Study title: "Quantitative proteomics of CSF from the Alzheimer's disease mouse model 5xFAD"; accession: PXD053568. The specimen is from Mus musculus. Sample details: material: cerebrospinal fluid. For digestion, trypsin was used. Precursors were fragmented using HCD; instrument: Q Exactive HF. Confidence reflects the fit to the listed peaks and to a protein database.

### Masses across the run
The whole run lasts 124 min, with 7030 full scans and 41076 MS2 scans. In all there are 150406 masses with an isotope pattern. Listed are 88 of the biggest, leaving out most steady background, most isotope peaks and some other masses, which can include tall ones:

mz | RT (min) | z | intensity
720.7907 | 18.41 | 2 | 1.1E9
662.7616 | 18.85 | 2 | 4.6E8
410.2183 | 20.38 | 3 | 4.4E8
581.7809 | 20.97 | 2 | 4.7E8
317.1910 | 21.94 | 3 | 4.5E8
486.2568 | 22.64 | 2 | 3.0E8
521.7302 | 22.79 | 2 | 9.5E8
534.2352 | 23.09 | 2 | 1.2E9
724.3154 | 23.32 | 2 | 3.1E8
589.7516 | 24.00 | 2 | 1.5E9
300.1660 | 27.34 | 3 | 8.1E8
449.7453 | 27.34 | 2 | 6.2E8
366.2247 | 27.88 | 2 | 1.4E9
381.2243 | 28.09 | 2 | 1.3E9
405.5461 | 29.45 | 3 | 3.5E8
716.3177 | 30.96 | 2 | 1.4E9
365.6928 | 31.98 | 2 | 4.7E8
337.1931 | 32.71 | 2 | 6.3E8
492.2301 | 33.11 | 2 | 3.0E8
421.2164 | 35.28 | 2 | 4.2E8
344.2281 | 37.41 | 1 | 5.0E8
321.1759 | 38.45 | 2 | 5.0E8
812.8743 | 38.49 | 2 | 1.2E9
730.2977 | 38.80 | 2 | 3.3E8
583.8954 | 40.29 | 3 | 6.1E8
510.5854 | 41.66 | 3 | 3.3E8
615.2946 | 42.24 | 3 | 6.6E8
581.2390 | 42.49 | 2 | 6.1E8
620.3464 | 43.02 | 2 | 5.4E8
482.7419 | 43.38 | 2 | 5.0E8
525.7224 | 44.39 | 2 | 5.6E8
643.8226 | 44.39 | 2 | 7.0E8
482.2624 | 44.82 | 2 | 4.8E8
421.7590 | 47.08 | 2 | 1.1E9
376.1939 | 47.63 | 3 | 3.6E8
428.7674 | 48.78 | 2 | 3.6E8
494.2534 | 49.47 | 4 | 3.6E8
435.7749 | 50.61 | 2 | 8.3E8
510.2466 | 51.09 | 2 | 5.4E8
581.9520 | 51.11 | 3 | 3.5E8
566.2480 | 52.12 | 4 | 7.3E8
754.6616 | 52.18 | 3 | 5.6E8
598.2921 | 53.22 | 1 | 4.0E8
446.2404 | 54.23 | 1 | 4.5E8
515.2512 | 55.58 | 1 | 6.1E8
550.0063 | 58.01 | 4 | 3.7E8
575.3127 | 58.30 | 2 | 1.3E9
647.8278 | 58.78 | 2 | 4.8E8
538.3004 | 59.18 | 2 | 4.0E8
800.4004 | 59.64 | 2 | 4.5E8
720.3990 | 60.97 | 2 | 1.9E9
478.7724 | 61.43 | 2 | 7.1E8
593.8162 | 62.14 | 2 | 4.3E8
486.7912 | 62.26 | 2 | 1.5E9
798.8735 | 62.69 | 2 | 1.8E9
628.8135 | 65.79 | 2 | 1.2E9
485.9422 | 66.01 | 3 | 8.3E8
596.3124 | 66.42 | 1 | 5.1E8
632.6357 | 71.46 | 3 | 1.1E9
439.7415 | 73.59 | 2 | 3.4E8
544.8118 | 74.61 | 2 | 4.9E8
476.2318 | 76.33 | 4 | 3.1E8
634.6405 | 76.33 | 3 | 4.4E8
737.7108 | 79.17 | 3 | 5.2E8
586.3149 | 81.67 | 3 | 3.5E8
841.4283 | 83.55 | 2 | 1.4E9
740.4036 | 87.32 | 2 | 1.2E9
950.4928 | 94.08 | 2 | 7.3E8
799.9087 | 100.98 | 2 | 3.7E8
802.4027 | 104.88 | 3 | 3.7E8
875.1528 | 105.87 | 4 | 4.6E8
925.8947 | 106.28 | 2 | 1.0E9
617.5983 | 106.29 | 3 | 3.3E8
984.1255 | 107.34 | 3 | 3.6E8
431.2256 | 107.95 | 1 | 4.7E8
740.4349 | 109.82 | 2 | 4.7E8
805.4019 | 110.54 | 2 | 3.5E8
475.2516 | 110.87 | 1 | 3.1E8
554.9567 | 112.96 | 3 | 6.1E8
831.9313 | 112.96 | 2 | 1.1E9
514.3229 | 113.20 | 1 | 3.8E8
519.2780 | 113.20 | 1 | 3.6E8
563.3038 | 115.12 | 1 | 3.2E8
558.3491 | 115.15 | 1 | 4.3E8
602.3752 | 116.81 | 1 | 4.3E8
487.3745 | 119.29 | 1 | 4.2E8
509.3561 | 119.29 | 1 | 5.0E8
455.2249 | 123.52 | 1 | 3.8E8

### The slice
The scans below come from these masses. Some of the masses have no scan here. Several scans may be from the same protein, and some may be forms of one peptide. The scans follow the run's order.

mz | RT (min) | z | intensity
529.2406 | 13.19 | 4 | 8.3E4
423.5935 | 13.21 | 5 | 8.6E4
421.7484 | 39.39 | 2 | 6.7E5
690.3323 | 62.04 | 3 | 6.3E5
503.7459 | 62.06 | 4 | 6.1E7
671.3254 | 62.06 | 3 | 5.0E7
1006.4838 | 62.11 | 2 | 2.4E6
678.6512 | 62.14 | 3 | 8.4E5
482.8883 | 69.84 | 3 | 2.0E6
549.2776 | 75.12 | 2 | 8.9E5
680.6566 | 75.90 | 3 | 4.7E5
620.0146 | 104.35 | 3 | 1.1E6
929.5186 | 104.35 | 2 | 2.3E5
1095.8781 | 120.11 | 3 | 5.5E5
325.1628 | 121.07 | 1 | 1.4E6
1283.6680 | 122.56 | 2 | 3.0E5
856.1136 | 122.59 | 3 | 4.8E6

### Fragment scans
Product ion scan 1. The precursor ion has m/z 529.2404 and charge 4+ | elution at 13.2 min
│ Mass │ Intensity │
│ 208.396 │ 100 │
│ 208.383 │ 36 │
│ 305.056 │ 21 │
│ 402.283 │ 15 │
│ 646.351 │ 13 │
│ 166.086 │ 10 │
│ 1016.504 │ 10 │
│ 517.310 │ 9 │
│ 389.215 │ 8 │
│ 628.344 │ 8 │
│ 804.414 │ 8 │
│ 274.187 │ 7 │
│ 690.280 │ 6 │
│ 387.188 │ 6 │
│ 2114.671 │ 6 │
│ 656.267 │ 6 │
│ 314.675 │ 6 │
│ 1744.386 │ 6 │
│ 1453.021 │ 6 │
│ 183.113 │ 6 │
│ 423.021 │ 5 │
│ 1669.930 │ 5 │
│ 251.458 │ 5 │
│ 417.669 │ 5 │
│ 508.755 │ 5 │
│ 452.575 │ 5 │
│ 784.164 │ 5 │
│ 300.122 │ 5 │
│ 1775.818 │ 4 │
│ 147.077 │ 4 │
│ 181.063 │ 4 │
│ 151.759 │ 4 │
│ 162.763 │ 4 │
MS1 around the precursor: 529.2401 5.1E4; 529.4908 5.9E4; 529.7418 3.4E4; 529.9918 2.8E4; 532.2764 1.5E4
Match: VM(ox)HTQC(cam)HSTPDSAEDVRK (90%)
Ions assigned: 402.283 = y3 | 517.310 = y4 | 646.351 = y5 | 804.414 = y7 | 1016.504 = y9 | 508.755 = y9(2+) | 628.344 = y5-H2O | 314.675 = y5-H2O(2+) | 183.113 = b2-CH4SO | 690.280 = b12-H2O(2+) | 300.122 = int(PDS)

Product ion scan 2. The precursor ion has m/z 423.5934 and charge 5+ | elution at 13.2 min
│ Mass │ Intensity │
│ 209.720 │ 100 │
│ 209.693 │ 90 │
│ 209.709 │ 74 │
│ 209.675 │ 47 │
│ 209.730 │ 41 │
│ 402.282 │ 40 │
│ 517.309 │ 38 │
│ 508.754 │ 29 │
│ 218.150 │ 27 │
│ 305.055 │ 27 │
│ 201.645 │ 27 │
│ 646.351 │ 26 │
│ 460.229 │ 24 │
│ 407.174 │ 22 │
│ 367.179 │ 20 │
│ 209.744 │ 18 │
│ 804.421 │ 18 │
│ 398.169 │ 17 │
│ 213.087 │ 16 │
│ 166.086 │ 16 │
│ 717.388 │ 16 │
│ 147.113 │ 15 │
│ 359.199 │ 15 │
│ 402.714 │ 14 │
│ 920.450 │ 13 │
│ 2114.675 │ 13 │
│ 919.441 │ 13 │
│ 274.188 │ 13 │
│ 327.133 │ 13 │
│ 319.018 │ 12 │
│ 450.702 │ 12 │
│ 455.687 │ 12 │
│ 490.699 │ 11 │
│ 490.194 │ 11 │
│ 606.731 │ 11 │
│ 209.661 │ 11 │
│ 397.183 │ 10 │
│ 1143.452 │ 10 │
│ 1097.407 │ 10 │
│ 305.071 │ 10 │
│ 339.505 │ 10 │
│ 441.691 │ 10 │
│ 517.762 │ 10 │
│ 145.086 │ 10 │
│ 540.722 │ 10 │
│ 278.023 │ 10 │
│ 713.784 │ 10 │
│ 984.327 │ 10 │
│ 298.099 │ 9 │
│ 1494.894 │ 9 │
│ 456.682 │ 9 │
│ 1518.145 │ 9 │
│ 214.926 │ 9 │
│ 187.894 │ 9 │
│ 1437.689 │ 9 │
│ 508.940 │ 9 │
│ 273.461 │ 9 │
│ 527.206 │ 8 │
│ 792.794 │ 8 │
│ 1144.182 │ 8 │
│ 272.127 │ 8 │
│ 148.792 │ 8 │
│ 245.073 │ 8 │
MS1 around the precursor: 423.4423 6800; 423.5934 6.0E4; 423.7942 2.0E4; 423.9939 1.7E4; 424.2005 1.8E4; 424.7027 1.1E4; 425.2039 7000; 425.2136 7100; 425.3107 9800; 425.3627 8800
The same neutral mass as scan 1, at another charge and at about the same time. The peaks in common include that scan's y3, y4, y5, y7 and y9(2+).
Match: VM(ox)HTQC(cam)HSTPDSAEDVRK (98%)
Ions assigned: 147.113 = y1 | 402.282 = y3 | 201.645 = y3(2+) | 517.309 = y4 | 646.351 = y5 | 717.388 = y6 | 359.199 = y6(2+) | 804.421 = y7 | 402.714 = y7(2+) | 919.441 = y8 | 460.229 = y8(2+) | 508.754 = y9(2+) | 339.505 = y9(3+) | 455.687 = b7(2+) | 540.722 = b9-H2O(2+) | 527.206 = int(HTQC(cam)) | 920.450 = y8+i

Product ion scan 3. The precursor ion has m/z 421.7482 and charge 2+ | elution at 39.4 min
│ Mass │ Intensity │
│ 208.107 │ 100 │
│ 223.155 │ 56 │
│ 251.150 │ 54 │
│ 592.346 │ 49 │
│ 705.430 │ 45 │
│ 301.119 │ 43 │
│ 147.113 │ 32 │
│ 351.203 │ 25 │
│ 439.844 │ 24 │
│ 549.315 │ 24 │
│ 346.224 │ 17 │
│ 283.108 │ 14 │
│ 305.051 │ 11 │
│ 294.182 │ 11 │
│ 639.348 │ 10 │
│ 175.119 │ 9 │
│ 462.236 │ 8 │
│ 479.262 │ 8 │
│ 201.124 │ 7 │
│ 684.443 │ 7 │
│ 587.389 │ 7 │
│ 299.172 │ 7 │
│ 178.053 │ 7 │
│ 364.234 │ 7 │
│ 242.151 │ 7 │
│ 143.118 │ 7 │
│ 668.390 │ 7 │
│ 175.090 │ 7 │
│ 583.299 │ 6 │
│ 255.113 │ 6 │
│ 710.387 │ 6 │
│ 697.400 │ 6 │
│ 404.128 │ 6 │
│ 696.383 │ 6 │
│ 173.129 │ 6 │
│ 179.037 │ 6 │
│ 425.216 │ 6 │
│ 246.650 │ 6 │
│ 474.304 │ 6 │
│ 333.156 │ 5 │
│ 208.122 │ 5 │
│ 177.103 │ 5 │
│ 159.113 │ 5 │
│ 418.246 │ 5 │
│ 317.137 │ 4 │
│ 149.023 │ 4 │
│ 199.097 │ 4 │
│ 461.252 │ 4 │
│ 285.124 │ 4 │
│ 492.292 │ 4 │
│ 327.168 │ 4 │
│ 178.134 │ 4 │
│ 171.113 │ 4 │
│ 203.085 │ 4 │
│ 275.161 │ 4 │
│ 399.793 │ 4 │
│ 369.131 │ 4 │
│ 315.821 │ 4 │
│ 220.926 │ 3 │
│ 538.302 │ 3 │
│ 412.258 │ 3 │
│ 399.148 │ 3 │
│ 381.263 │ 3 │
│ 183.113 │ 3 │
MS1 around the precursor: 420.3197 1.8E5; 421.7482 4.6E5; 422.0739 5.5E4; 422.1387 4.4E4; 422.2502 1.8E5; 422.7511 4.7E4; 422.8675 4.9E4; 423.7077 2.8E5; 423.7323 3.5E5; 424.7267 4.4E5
Match: HLLQGFK (99%)
Ions assigned: 147.113 = y1 | 294.182 = y2 | 351.203 = y3 | 479.262 = y4 | 592.346 = y5 | 705.430 = y6 | 251.150 = b2 | 364.234 = b3 | 492.292 = b4 | 246.650 = b4(2+) | 549.315 = b5 | 275.161 = b5(2+) | 696.383 = b6 | 461.252 = y4-H2O | 462.236 = y4-NH3 | 346.224 = b3-H2O | 223.155 = a2 | 668.390 = a6 | 242.151 = int(LQ) | 299.172 = int(LQG) | 333.156 = int(QGF) | 412.258 = int(LLQG)

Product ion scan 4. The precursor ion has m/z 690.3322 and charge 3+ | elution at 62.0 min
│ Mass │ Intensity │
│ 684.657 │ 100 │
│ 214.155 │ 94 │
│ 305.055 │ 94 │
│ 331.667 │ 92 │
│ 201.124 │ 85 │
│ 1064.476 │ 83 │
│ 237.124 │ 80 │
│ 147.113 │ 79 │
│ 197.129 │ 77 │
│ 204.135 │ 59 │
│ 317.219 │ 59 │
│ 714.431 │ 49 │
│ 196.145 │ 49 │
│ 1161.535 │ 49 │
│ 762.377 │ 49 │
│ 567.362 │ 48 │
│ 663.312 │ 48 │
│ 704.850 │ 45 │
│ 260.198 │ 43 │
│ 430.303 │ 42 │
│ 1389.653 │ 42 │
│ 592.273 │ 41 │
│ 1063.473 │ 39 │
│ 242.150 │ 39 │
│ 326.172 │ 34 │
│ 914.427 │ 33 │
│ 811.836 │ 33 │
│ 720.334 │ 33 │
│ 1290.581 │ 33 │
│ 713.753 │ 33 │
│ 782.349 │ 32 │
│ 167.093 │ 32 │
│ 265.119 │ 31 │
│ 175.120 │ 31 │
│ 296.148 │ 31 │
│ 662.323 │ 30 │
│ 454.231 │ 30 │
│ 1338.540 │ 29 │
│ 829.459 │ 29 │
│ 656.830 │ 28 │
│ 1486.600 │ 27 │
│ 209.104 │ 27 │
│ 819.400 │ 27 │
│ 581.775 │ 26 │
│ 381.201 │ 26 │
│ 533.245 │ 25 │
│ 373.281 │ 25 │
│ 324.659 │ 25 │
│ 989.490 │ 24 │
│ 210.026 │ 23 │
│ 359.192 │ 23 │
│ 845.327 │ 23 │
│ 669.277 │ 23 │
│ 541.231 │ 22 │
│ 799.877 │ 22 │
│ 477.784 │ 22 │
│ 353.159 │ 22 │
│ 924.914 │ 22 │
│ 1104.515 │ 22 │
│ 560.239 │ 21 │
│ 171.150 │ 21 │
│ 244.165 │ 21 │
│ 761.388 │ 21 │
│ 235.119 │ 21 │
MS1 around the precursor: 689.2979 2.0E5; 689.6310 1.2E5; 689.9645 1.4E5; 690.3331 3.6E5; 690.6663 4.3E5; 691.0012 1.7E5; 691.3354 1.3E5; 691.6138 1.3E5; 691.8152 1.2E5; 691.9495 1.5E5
Match: QLTEHAVEGDC(cam)DFH(cam)ILK (45%); QLTEHAVEGDC(cam)DFHILK(cam) (30%)
Ions assigned, assuming the first: 147.113 = y1 | 260.198 = y2 | 373.281 = y3 | 567.362 = y4 | 714.431 = y5 | 829.459 = y6 | 989.490 = y7 | 1104.515 = y8 | 1161.535 = y9 | 1290.581 = y10 | 1389.653 = y11 | 914.427 = y15(2+) | 242.150 = b2 | 326.172 = b3-NH3 | 454.231 = b4-H2O | 592.273 = b5-NH3 | 296.148 = b5-H2O(2+) | 662.323 = b6-H2O | 663.312 = b6-NH3 | 331.667 = b6-H2O(2+) | 761.388 = b7-H2O | 762.377 = b7-NH3 | 381.201 = b7-H2O(2+) | 1063.473 = b10-NH3 | 1338.540 = b12-NH3 | 669.277 = b12-H2O(2+) | 214.155 = a2 | 684.657 = parent-NH3(3+) | 209.104 = int(HA)

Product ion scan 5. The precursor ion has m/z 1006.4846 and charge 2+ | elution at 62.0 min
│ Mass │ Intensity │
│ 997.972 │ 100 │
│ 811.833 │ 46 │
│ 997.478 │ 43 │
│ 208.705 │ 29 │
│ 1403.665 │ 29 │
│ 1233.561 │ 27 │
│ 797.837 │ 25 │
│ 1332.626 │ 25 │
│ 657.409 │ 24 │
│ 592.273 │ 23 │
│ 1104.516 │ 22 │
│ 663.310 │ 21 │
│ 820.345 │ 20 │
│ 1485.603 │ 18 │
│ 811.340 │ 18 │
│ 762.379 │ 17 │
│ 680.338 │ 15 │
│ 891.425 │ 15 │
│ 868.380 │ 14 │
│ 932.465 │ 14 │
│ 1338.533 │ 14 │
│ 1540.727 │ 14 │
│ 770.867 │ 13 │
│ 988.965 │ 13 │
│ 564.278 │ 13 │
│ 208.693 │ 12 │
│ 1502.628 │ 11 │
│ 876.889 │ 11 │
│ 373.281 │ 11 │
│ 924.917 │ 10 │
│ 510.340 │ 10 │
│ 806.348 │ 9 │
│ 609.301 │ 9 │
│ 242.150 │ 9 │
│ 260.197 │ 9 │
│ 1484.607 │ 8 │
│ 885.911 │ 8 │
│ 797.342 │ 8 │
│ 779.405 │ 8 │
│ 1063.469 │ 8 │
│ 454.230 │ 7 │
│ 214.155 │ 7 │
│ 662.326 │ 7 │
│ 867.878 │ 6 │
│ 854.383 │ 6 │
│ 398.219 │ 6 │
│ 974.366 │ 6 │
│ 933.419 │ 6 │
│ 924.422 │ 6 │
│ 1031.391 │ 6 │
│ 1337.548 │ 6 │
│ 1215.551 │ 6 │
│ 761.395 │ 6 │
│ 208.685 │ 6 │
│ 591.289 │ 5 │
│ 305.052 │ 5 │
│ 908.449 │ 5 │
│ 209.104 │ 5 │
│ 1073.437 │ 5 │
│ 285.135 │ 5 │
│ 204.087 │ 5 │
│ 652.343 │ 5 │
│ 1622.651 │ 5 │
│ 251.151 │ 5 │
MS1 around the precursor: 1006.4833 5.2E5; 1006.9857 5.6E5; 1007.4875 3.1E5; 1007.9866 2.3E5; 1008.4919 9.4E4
Match: QLTEHAVEGDC(cam)DFHILK (99%)
Ions assigned: 260.197 = y2 | 373.281 = y3 | 510.340 = y4 | 657.409 = y5 | 932.465 = y7 | 1104.516 = y9 | 1233.561 = y10 | 1332.626 = y11 | 1403.665 = y12 | 1540.727 = y13 | 770.867 = y13(2+) | 885.911 = y15(2+) | 242.150 = b2 | 609.301 = b5 | 680.338 = b6 | 779.405 = b7 | 908.449 = b8 | 1502.628 = b13 | 820.345 = b14(2+) | 876.889 = b15(2+) | 1215.551 = y10-H2O | 454.230 = b4-H2O | 591.289 = b5-H2O | 592.273 = b5-NH3 | 662.326 = b6-H2O | 663.310 = b6-NH3 | 761.395 = b7-H2O | 762.379 = b7-NH3 | 891.425 = b8-NH3 | 1063.469 = b10-NH3 | 1337.548 = b12-H2O | 1338.533 = b12-NH3 | 1484.607 = b13-H2O | 1485.603 = b13-NH3 | 1622.651 = b14-NH3 | 811.340 = b14-H2O(2+) | 811.833 = b14-NH3(2+) | 867.878 = b15-H2O(2+) | 868.380 = b15-NH3(2+) | 924.422 = b16-H2O(2+) | 924.917 = b16-NH3(2+) | 214.155 = a2 | 652.343 = a6 | 997.478 = parent-H2O(2+) | 997.972 = parent-NH3(2+) | 209.104 = int(HA) | 251.151 = int(HI) | 285.135 = int(FH) | 398.219 = int(FHI)

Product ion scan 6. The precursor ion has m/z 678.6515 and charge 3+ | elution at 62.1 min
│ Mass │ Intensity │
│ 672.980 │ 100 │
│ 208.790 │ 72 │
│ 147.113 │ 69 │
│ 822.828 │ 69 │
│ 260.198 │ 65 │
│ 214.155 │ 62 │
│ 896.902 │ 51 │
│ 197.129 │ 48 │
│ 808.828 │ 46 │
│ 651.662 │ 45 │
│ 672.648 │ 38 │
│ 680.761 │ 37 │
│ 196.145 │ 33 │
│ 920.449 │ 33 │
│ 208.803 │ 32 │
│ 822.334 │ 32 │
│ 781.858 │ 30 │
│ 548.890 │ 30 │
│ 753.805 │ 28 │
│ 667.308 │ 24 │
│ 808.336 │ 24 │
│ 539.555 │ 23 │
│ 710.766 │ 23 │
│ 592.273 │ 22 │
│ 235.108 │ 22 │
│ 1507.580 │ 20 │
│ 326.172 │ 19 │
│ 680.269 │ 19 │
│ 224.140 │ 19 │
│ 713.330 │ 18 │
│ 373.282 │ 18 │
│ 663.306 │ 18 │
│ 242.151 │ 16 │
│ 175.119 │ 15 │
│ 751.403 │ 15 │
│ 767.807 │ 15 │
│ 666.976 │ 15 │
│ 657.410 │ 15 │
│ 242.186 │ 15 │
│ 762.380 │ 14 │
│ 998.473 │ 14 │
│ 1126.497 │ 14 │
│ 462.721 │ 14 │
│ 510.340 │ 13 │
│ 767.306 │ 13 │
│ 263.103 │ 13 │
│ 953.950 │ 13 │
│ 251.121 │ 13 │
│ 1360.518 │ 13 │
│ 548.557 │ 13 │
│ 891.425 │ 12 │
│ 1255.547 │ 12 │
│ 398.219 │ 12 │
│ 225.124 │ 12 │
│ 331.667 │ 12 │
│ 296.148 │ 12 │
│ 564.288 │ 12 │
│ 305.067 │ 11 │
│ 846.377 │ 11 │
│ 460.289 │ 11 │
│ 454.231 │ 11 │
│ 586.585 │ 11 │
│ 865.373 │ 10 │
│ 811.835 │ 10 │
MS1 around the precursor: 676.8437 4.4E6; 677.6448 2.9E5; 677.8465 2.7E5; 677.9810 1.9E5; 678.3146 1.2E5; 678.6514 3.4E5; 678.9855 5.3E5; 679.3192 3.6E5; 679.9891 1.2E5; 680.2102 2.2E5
Against scan 5, this peptide measures about 21.98 Da heavier. Shared peaks include scan 5's b2, y2, y3, y4 and y5. Shifted by that mass, divided by the ion's charge: scan 5's y9 to 1126.497, y10 to 1255.547, y13(2+) to 781.858, y15(2+) to 896.902.
Match: QLTEHAVEGDC(cam)DFHILK, carrying a sodium ion in place of a proton (+21.982 Da) at an undetermined site (90%)
Ions assigned: 147.113 = y1 | 260.198 = y2 | 373.282 = y3 | 510.340 = y4 | 657.410 = y5 | 1126.497 = y9 | 1255.547 = y10 | 713.330 = y12(2+) | 781.858 = y13(2+) | 846.377 = y14(2+) | 896.902 = y15(2+) | 242.151 = b2 | 242.186 = y2-H2O | 224.140 = b2-H2O | 225.124 = b2-NH3 | 326.172 = b3-NH3 | 454.231 = b4-H2O | 592.273 = b5-NH3 | 296.148 = b5-H2O(2+) | 663.306 = b6-NH3 | 331.667 = b6-H2O(2+) | 762.380 = b7-NH3 | 891.425 = b8-NH3 | 1360.518 = b12-NH3 | 680.269 = b12-H2O(2+) | 680.761 = b12-NH3(2+) | 1507.580 = b13-NH3 | 753.805 = b13-H2O(2+) | 822.334 = b14-H2O(2+) | 822.828 = b14-NH3(2+) | 214.155 = a2 | 672.648 = parent-H2O(3+) | 672.980 = parent-NH3(3+) | 235.108 = int(DF-CO) | 263.103 = int(DF) | 398.219 = int(FHI)

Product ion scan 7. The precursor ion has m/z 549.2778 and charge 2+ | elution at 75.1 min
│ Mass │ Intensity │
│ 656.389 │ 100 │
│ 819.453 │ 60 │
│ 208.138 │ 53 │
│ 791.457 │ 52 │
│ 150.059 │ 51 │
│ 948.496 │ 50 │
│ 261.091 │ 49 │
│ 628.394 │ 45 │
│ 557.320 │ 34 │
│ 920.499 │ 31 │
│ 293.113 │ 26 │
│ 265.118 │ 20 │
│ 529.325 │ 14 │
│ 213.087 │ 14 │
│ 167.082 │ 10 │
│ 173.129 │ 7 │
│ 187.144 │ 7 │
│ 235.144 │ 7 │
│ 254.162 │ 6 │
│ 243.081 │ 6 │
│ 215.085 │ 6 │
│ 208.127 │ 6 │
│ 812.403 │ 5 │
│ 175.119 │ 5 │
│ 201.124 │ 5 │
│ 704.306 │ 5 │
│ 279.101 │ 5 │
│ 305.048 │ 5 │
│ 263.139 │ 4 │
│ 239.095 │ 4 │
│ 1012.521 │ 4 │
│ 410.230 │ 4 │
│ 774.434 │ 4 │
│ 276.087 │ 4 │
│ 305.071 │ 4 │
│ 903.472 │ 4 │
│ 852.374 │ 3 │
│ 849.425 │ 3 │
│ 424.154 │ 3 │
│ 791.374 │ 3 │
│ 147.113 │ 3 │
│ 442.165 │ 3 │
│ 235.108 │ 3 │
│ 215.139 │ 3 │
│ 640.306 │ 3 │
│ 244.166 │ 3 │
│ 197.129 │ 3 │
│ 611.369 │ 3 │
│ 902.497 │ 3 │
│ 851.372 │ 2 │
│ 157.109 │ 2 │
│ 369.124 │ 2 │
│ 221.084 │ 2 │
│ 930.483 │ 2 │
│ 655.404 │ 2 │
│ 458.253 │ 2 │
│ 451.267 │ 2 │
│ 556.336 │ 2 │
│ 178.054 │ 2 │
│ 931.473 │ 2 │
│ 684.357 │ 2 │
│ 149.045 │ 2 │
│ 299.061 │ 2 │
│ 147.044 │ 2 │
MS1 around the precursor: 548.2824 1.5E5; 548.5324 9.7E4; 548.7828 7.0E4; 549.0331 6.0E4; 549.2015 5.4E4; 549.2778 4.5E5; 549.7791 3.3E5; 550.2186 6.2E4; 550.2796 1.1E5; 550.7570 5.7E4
Match: RPFGVVYEM (99%)
Ions assigned: 150.059 = y1 | 279.101 = y2 | 442.165 = y3 | 640.306 = y5 | 254.162 = b2 | 458.253 = b4 | 557.320 = b5 | 656.389 = b6 | 819.453 = b7 | 410.230 = b7(2+) | 948.496 = b8 | 261.091 = y2-H2O | 424.154 = y3-H2O | 930.483 = b8-H2O | 931.473 = b8-NH3 | 529.325 = a5 | 628.394 = a6 | 791.457 = a7 | 920.499 = a8 | 235.144 = int(VY-CO) | 263.139 = int(VY) | 265.118 = int(YE-CO) | 293.113 = int(YE)

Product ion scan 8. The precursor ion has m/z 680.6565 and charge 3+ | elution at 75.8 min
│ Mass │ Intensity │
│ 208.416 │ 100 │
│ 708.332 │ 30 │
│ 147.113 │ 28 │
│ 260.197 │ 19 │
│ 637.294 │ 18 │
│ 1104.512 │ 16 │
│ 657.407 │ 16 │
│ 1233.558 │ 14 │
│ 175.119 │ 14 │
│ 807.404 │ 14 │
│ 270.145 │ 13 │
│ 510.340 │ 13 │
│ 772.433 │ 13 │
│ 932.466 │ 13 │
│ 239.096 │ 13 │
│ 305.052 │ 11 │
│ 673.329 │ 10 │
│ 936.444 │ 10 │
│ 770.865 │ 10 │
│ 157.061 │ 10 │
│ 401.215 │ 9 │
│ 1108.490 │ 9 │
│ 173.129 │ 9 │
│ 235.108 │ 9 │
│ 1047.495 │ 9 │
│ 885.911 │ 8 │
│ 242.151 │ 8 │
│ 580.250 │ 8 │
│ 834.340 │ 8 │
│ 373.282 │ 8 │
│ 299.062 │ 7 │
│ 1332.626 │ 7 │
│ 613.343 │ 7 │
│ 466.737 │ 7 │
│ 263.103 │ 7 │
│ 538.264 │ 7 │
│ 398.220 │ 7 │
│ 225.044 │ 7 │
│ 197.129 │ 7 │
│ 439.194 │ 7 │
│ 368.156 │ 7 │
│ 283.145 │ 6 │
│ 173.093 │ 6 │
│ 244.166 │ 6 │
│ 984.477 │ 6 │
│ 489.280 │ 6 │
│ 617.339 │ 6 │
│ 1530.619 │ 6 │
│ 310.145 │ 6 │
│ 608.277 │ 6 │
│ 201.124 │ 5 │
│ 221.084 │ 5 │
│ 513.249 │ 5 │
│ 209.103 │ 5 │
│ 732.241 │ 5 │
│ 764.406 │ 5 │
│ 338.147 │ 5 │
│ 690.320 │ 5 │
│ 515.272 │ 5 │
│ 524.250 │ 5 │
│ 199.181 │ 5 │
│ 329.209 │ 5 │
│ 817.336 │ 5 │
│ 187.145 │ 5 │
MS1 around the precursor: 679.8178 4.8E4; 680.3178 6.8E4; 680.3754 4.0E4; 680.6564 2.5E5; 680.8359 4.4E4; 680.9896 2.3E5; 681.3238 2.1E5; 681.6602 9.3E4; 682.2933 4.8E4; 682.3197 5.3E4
Relative to scan 5, this peptide measures about 27.99 Da heavier. Shared peaks include scan 5's y4, y5, y7, y9, y10, y11, y13(2+) and y15(2+). Shifted by that mass: scan 5's b2 to 270.145, b5 to 637.294, b6 to 708.332, b7 to 807.404, b8 to 936.444.
Match: (fo)-QLTEHAVEGDC(cam)DFHILK (90%)
Ions assigned: 147.113 = y1 | 260.197 = y2 | 373.282 = y3 | 187.145 = y3(2+) | 510.340 = y4 | 657.407 = y5 | 329.209 = y5(2+) | 772.433 = y6 | 932.466 = y7 | 466.737 = y7(2+) | 1047.495 = y8 | 524.250 = y8(2+) | 1104.512 = y9 | 1233.558 = y10 | 1332.626 = y11 | 770.865 = y13(2+) | 885.911 = y15(2+) | 157.061 = b1 | 270.145 = b2 | 637.294 = b5 | 708.332 = b6 | 807.404 = b7 | 936.444 = b8 | 1108.490 = b10 | 1530.619 = b13 | 834.340 = b14(2+) | 608.277 = y10-H2O(2+) | 310.145 = b5-H2O(2+) | 690.320 = b6-H2O | 242.151 = a2 | 209.103 = int(HA) | 235.108 = int(DF-CO) | 263.103 = int(DF) | 338.147 = int(EHA) | 368.156 = int(TEH) | 398.220 = int(FHI) | 439.194 = int(TEHA) | 513.249 = int(DFHI)

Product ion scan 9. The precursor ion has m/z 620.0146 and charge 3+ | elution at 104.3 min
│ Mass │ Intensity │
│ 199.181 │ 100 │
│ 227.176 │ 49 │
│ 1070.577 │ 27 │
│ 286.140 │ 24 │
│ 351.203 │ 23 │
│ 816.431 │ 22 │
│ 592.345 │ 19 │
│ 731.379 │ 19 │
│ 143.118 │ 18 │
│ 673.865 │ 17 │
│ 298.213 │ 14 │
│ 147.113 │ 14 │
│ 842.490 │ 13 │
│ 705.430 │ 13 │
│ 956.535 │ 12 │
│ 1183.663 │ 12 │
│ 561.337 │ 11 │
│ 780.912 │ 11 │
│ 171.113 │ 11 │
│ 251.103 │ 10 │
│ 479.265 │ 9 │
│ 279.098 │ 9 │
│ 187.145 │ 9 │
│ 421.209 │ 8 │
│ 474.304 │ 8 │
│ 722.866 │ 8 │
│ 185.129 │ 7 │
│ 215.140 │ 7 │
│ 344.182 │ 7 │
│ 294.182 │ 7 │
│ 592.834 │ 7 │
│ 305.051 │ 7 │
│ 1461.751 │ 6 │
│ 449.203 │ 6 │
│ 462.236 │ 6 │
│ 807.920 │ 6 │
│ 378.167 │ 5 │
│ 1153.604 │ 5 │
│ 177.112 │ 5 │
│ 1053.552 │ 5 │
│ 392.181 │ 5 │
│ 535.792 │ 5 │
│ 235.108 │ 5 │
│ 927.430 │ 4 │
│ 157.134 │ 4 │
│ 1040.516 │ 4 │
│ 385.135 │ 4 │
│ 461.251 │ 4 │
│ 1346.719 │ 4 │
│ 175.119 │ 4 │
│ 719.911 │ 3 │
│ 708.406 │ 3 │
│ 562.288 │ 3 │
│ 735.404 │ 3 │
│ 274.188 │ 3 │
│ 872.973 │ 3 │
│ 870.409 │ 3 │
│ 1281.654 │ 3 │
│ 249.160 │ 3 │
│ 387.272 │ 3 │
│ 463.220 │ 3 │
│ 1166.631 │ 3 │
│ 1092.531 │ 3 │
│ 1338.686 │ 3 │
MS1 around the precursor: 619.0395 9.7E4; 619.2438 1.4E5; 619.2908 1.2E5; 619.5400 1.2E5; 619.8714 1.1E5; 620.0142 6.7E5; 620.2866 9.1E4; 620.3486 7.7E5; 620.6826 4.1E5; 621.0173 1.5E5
Relative to scan 3, this peptide measures about 1015.54 Da heavier. Shared peaks include scan 3's y1, y2, y3, y4, y5 and y6.
Match: LLAVDYLNNHLLQGFK (99%)
Ions assigned: 147.113 = y1 | 294.182 = y2 | 351.203 = y3 | 479.265 = y4 | 592.345 = y5 | 705.430 = y6 | 842.490 = y7 | 956.535 = y8 | 1070.577 = y9 | 535.792 = y9(2+) | 1183.663 = y10 | 1346.719 = y11 | 673.865 = y11(2+) | 1461.751 = y12 | 731.379 = y12(2+) | 780.912 = y13(2+) | 816.431 = y14(2+) | 872.973 = y15(2+) | 227.176 = b2 | 298.213 = b3 | 1153.604 = b10 | 461.251 = y4-H2O | 462.236 = y4-NH3 | 1053.552 = y9-NH3 | 1166.631 = y10-NH3 | 722.866 = y12-NH3(2+) | 807.920 = y14-NH3(2+) | 199.181 = a2 | 143.118 = int(AV-CO) | 157.134 = int(LA-CO) | 171.113 = int(AV) | 185.129 = int(LA) | 251.103 = int(DY-CO) | 279.098 = int(DY) | 286.140 = int(AVD) | 378.167 = int(VDY) | 392.181 = int(DYL) | 449.203 = int(AVDY)

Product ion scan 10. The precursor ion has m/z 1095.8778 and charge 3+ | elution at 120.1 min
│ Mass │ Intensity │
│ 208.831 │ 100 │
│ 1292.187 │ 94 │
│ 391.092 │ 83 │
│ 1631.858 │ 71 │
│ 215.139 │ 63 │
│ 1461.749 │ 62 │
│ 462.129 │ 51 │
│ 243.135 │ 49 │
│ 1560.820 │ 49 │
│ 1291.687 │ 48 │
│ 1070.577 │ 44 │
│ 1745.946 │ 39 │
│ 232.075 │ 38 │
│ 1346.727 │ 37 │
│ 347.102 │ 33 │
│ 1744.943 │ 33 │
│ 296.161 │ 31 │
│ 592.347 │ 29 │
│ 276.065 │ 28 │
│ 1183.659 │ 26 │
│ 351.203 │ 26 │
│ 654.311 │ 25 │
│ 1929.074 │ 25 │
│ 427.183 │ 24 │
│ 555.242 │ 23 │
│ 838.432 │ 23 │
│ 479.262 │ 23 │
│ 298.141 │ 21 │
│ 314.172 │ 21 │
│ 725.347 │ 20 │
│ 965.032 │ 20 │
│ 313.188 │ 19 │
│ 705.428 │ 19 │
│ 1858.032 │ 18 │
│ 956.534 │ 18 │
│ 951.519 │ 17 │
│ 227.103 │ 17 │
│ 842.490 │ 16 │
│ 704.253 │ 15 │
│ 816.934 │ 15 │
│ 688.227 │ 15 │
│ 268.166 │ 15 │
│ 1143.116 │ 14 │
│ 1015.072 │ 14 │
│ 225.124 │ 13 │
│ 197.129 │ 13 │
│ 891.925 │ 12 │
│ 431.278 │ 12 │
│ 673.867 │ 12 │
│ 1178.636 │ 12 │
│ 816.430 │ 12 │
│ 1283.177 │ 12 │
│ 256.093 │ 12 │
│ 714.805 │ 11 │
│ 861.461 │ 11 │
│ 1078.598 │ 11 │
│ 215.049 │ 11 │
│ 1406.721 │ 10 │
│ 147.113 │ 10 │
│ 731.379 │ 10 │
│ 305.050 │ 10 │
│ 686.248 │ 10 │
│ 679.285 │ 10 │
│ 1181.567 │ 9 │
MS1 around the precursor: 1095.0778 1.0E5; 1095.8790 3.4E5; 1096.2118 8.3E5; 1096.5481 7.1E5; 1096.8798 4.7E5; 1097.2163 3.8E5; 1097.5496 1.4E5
Relative to scan 9, the neutral mass is about 1427.59 Da heavier. Shared peaks include scan 9's y8, y9, y10, y11, y11(2+), y12, y12(2+) and y14(2+).
Match: ELAC(cam)DDPEAEQVALLAVDYLNNHLLQGFK (99%)
Ions assigned: 147.113 = y1 | 351.203 = y3 | 479.262 = y4 | 592.347 = y5 | 705.428 = y6 | 842.490 = y7 | 956.534 = y8 | 1070.577 = y9 | 1183.659 = y10 | 1346.727 = y11 | 673.867 = y11(2+) | 1461.749 = y12 | 731.379 = y12(2+) | 1560.820 = y13 | 1631.858 = y14 | 816.430 = y14(2+) | 1744.943 = y15 | 1858.032 = y16 | 1929.074 = y17 | 965.032 = y17(2+) | 1078.598 = y19(2+) | 1143.116 = y20(2+) | 1178.636 = y21(2+) | 1291.687 = y23(2+) | 1406.721 = y25(2+) | 243.135 = b2 | 314.172 = b3 | 704.253 = b6 | 1283.177 = y23-NH3(2+) | 225.124 = b2-H2O | 296.161 = b3-H2O | 686.248 = b6-H2O | 215.139 = a2 | 227.103 = int(PE) | 232.075 = int(AC(cam)) | 276.065 = int(C(cam)D) | 298.141 = int(PEA) | 347.102 = int(AC(cam)D) | 391.092 = int(C(cam)DD) | 427.183 = int(PEAE) | 462.129 = int(AC(cam)DD) | 555.242 = int(PEAEQ) | 654.311 = int(PEAEQV) | 816.934 = y14(2+)+i | 1292.187 = y23(2+)+i | 1745.946 = y15+i

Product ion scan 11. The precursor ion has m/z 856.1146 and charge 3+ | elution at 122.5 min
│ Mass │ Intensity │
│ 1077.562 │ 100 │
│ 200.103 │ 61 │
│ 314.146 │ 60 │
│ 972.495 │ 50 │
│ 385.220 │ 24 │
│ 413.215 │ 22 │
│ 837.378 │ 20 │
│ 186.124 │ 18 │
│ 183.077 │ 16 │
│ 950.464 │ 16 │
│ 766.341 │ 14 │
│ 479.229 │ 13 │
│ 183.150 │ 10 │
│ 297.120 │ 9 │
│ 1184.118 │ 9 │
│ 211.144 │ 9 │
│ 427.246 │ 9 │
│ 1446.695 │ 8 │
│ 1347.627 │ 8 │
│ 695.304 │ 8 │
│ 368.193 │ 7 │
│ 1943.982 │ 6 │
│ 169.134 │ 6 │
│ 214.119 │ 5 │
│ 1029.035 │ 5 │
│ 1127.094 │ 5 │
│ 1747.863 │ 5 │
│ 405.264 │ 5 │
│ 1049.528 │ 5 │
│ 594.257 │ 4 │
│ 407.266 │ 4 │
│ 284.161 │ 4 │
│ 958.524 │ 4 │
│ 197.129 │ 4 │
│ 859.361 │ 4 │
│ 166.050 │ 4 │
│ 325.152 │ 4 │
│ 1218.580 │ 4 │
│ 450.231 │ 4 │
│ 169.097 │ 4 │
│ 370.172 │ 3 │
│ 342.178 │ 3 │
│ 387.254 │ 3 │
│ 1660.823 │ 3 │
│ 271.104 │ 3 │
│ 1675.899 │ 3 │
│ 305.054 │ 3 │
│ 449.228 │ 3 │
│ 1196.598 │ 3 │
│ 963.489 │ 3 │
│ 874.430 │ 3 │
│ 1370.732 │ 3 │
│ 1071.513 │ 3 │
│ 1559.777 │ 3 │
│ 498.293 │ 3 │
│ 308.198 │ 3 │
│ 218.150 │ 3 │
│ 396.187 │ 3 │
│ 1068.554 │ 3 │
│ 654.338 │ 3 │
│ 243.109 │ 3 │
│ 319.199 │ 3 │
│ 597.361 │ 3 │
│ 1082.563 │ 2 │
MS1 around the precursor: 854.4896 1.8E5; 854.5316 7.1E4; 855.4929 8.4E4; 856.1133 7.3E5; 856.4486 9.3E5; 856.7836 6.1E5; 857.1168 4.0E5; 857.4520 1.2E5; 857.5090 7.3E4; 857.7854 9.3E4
Match: AQNVPLPVSTLVEFVIAATDC(cam)TAK, carrying a sodium ion in place of a proton (+21.982 Da) at an undetermined site (90%)
Ions assigned: 218.150 = y2 | 319.199 = y3 | 479.229 = y4 | 594.257 = y5 | 695.304 = y6 | 766.341 = y7 | 837.378 = y8 | 950.464 = y9 | 1049.528 = y10 | 1196.598 = y11 | 1347.627 = y12 | 1446.695 = y13 | 1559.777 = y14 | 1660.823 = y15 | 1747.863 = y16 | 874.430 = y16(2+) | 1943.982 = y18 | 972.495 = y18(2+) | 1029.035 = y19(2+) | 1077.562 = y20(2+) | 1127.094 = y21(2+) | 1184.118 = y22(2+) | 200.103 = b2 | 314.146 = b3 | 413.215 = b4 | 1370.732 = b13 | 963.489 = y18-H2O(2+) | 1068.554 = y20-H2O(2+) | 183.077 = b2-NH3 | 297.120 = b3-NH3 | 396.187 = b4-NH3 | 385.220 = a4 | 169.134 = int(VP-CO) | 183.150 = int(PL-CO) | 186.124 = int(NV-CO) | 197.129 = int(VP) | 211.144 = int(PL) | 214.119 = int(NV) | 243.109 = int(QN) | 284.161 = int(PVS) | 308.198 = int(PLP) | 342.178 = int(QNV) | 407.266 = int(VPLP) | 498.293 = int(PVSTL) | 597.361 = int(PVSTLV)

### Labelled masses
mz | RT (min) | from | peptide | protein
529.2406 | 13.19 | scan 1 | VM(ox)HTQC(cam)HSTPDSAEDVRK | Ahsg
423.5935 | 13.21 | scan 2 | VM(ox)HTQC(cam)HSTPDSAEDVRK | Ahsg
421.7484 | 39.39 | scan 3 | HLLQGFK | Ahsg
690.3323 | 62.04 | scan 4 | QLTEHAVEGDC(cam)DFH(cam)ILK (only a guess) | Ahsg, if the peptide is right
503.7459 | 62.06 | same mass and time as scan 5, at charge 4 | QLTEHAVEGDC(cam)DFHILK | Ahsg
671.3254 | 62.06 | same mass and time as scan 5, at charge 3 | QLTEHAVEGDC(cam)DFHILK | Ahsg
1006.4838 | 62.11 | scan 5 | QLTEHAVEGDC(cam)DFHILK | Ahsg
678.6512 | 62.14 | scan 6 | QLTEHAVEGDC(cam)DFHILK with a sodium ion in place of a proton (+21.982 Da) (unlocalised) | Ahsg
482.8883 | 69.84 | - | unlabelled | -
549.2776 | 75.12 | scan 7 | RPFGVVYEM | Ahsg
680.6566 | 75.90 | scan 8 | (fo)-QLTEHAVEGDC(cam)DFHILK | Ahsg
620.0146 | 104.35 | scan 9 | LLAVDYLNNHLLQGFK | Ahsg
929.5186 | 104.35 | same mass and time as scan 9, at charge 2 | LLAVDYLNNHLLQGFK | Ahsg
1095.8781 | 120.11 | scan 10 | ELAC(cam)DDPEAEQVALLAVDYLNNHLLQGFK | Ahsg
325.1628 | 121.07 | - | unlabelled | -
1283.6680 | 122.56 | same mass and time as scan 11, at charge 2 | AQNVPLPVSTLVEFVIAATDC(cam)TAK plus a sodium ion in place of a proton (+21.982 Da), site not determined | Ahsg
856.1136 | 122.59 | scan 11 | AQNVPLPVSTLVEFVIAATDC(cam)TAK + a sodium ion in place of a proton (+21.982 Da) (site open) | Ahsg

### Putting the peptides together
- Scans 1, 2, 3, 5, 6, 7, 8, 9, 10 and 11: 7 peptides of Alpha-2-HS-glycoprotein (Ahsg, P29699). These scans cover residues 29-57, 72-80, 104-120, 127-144 and 188-211 of its 345 residues. Scan 4 may belong here too.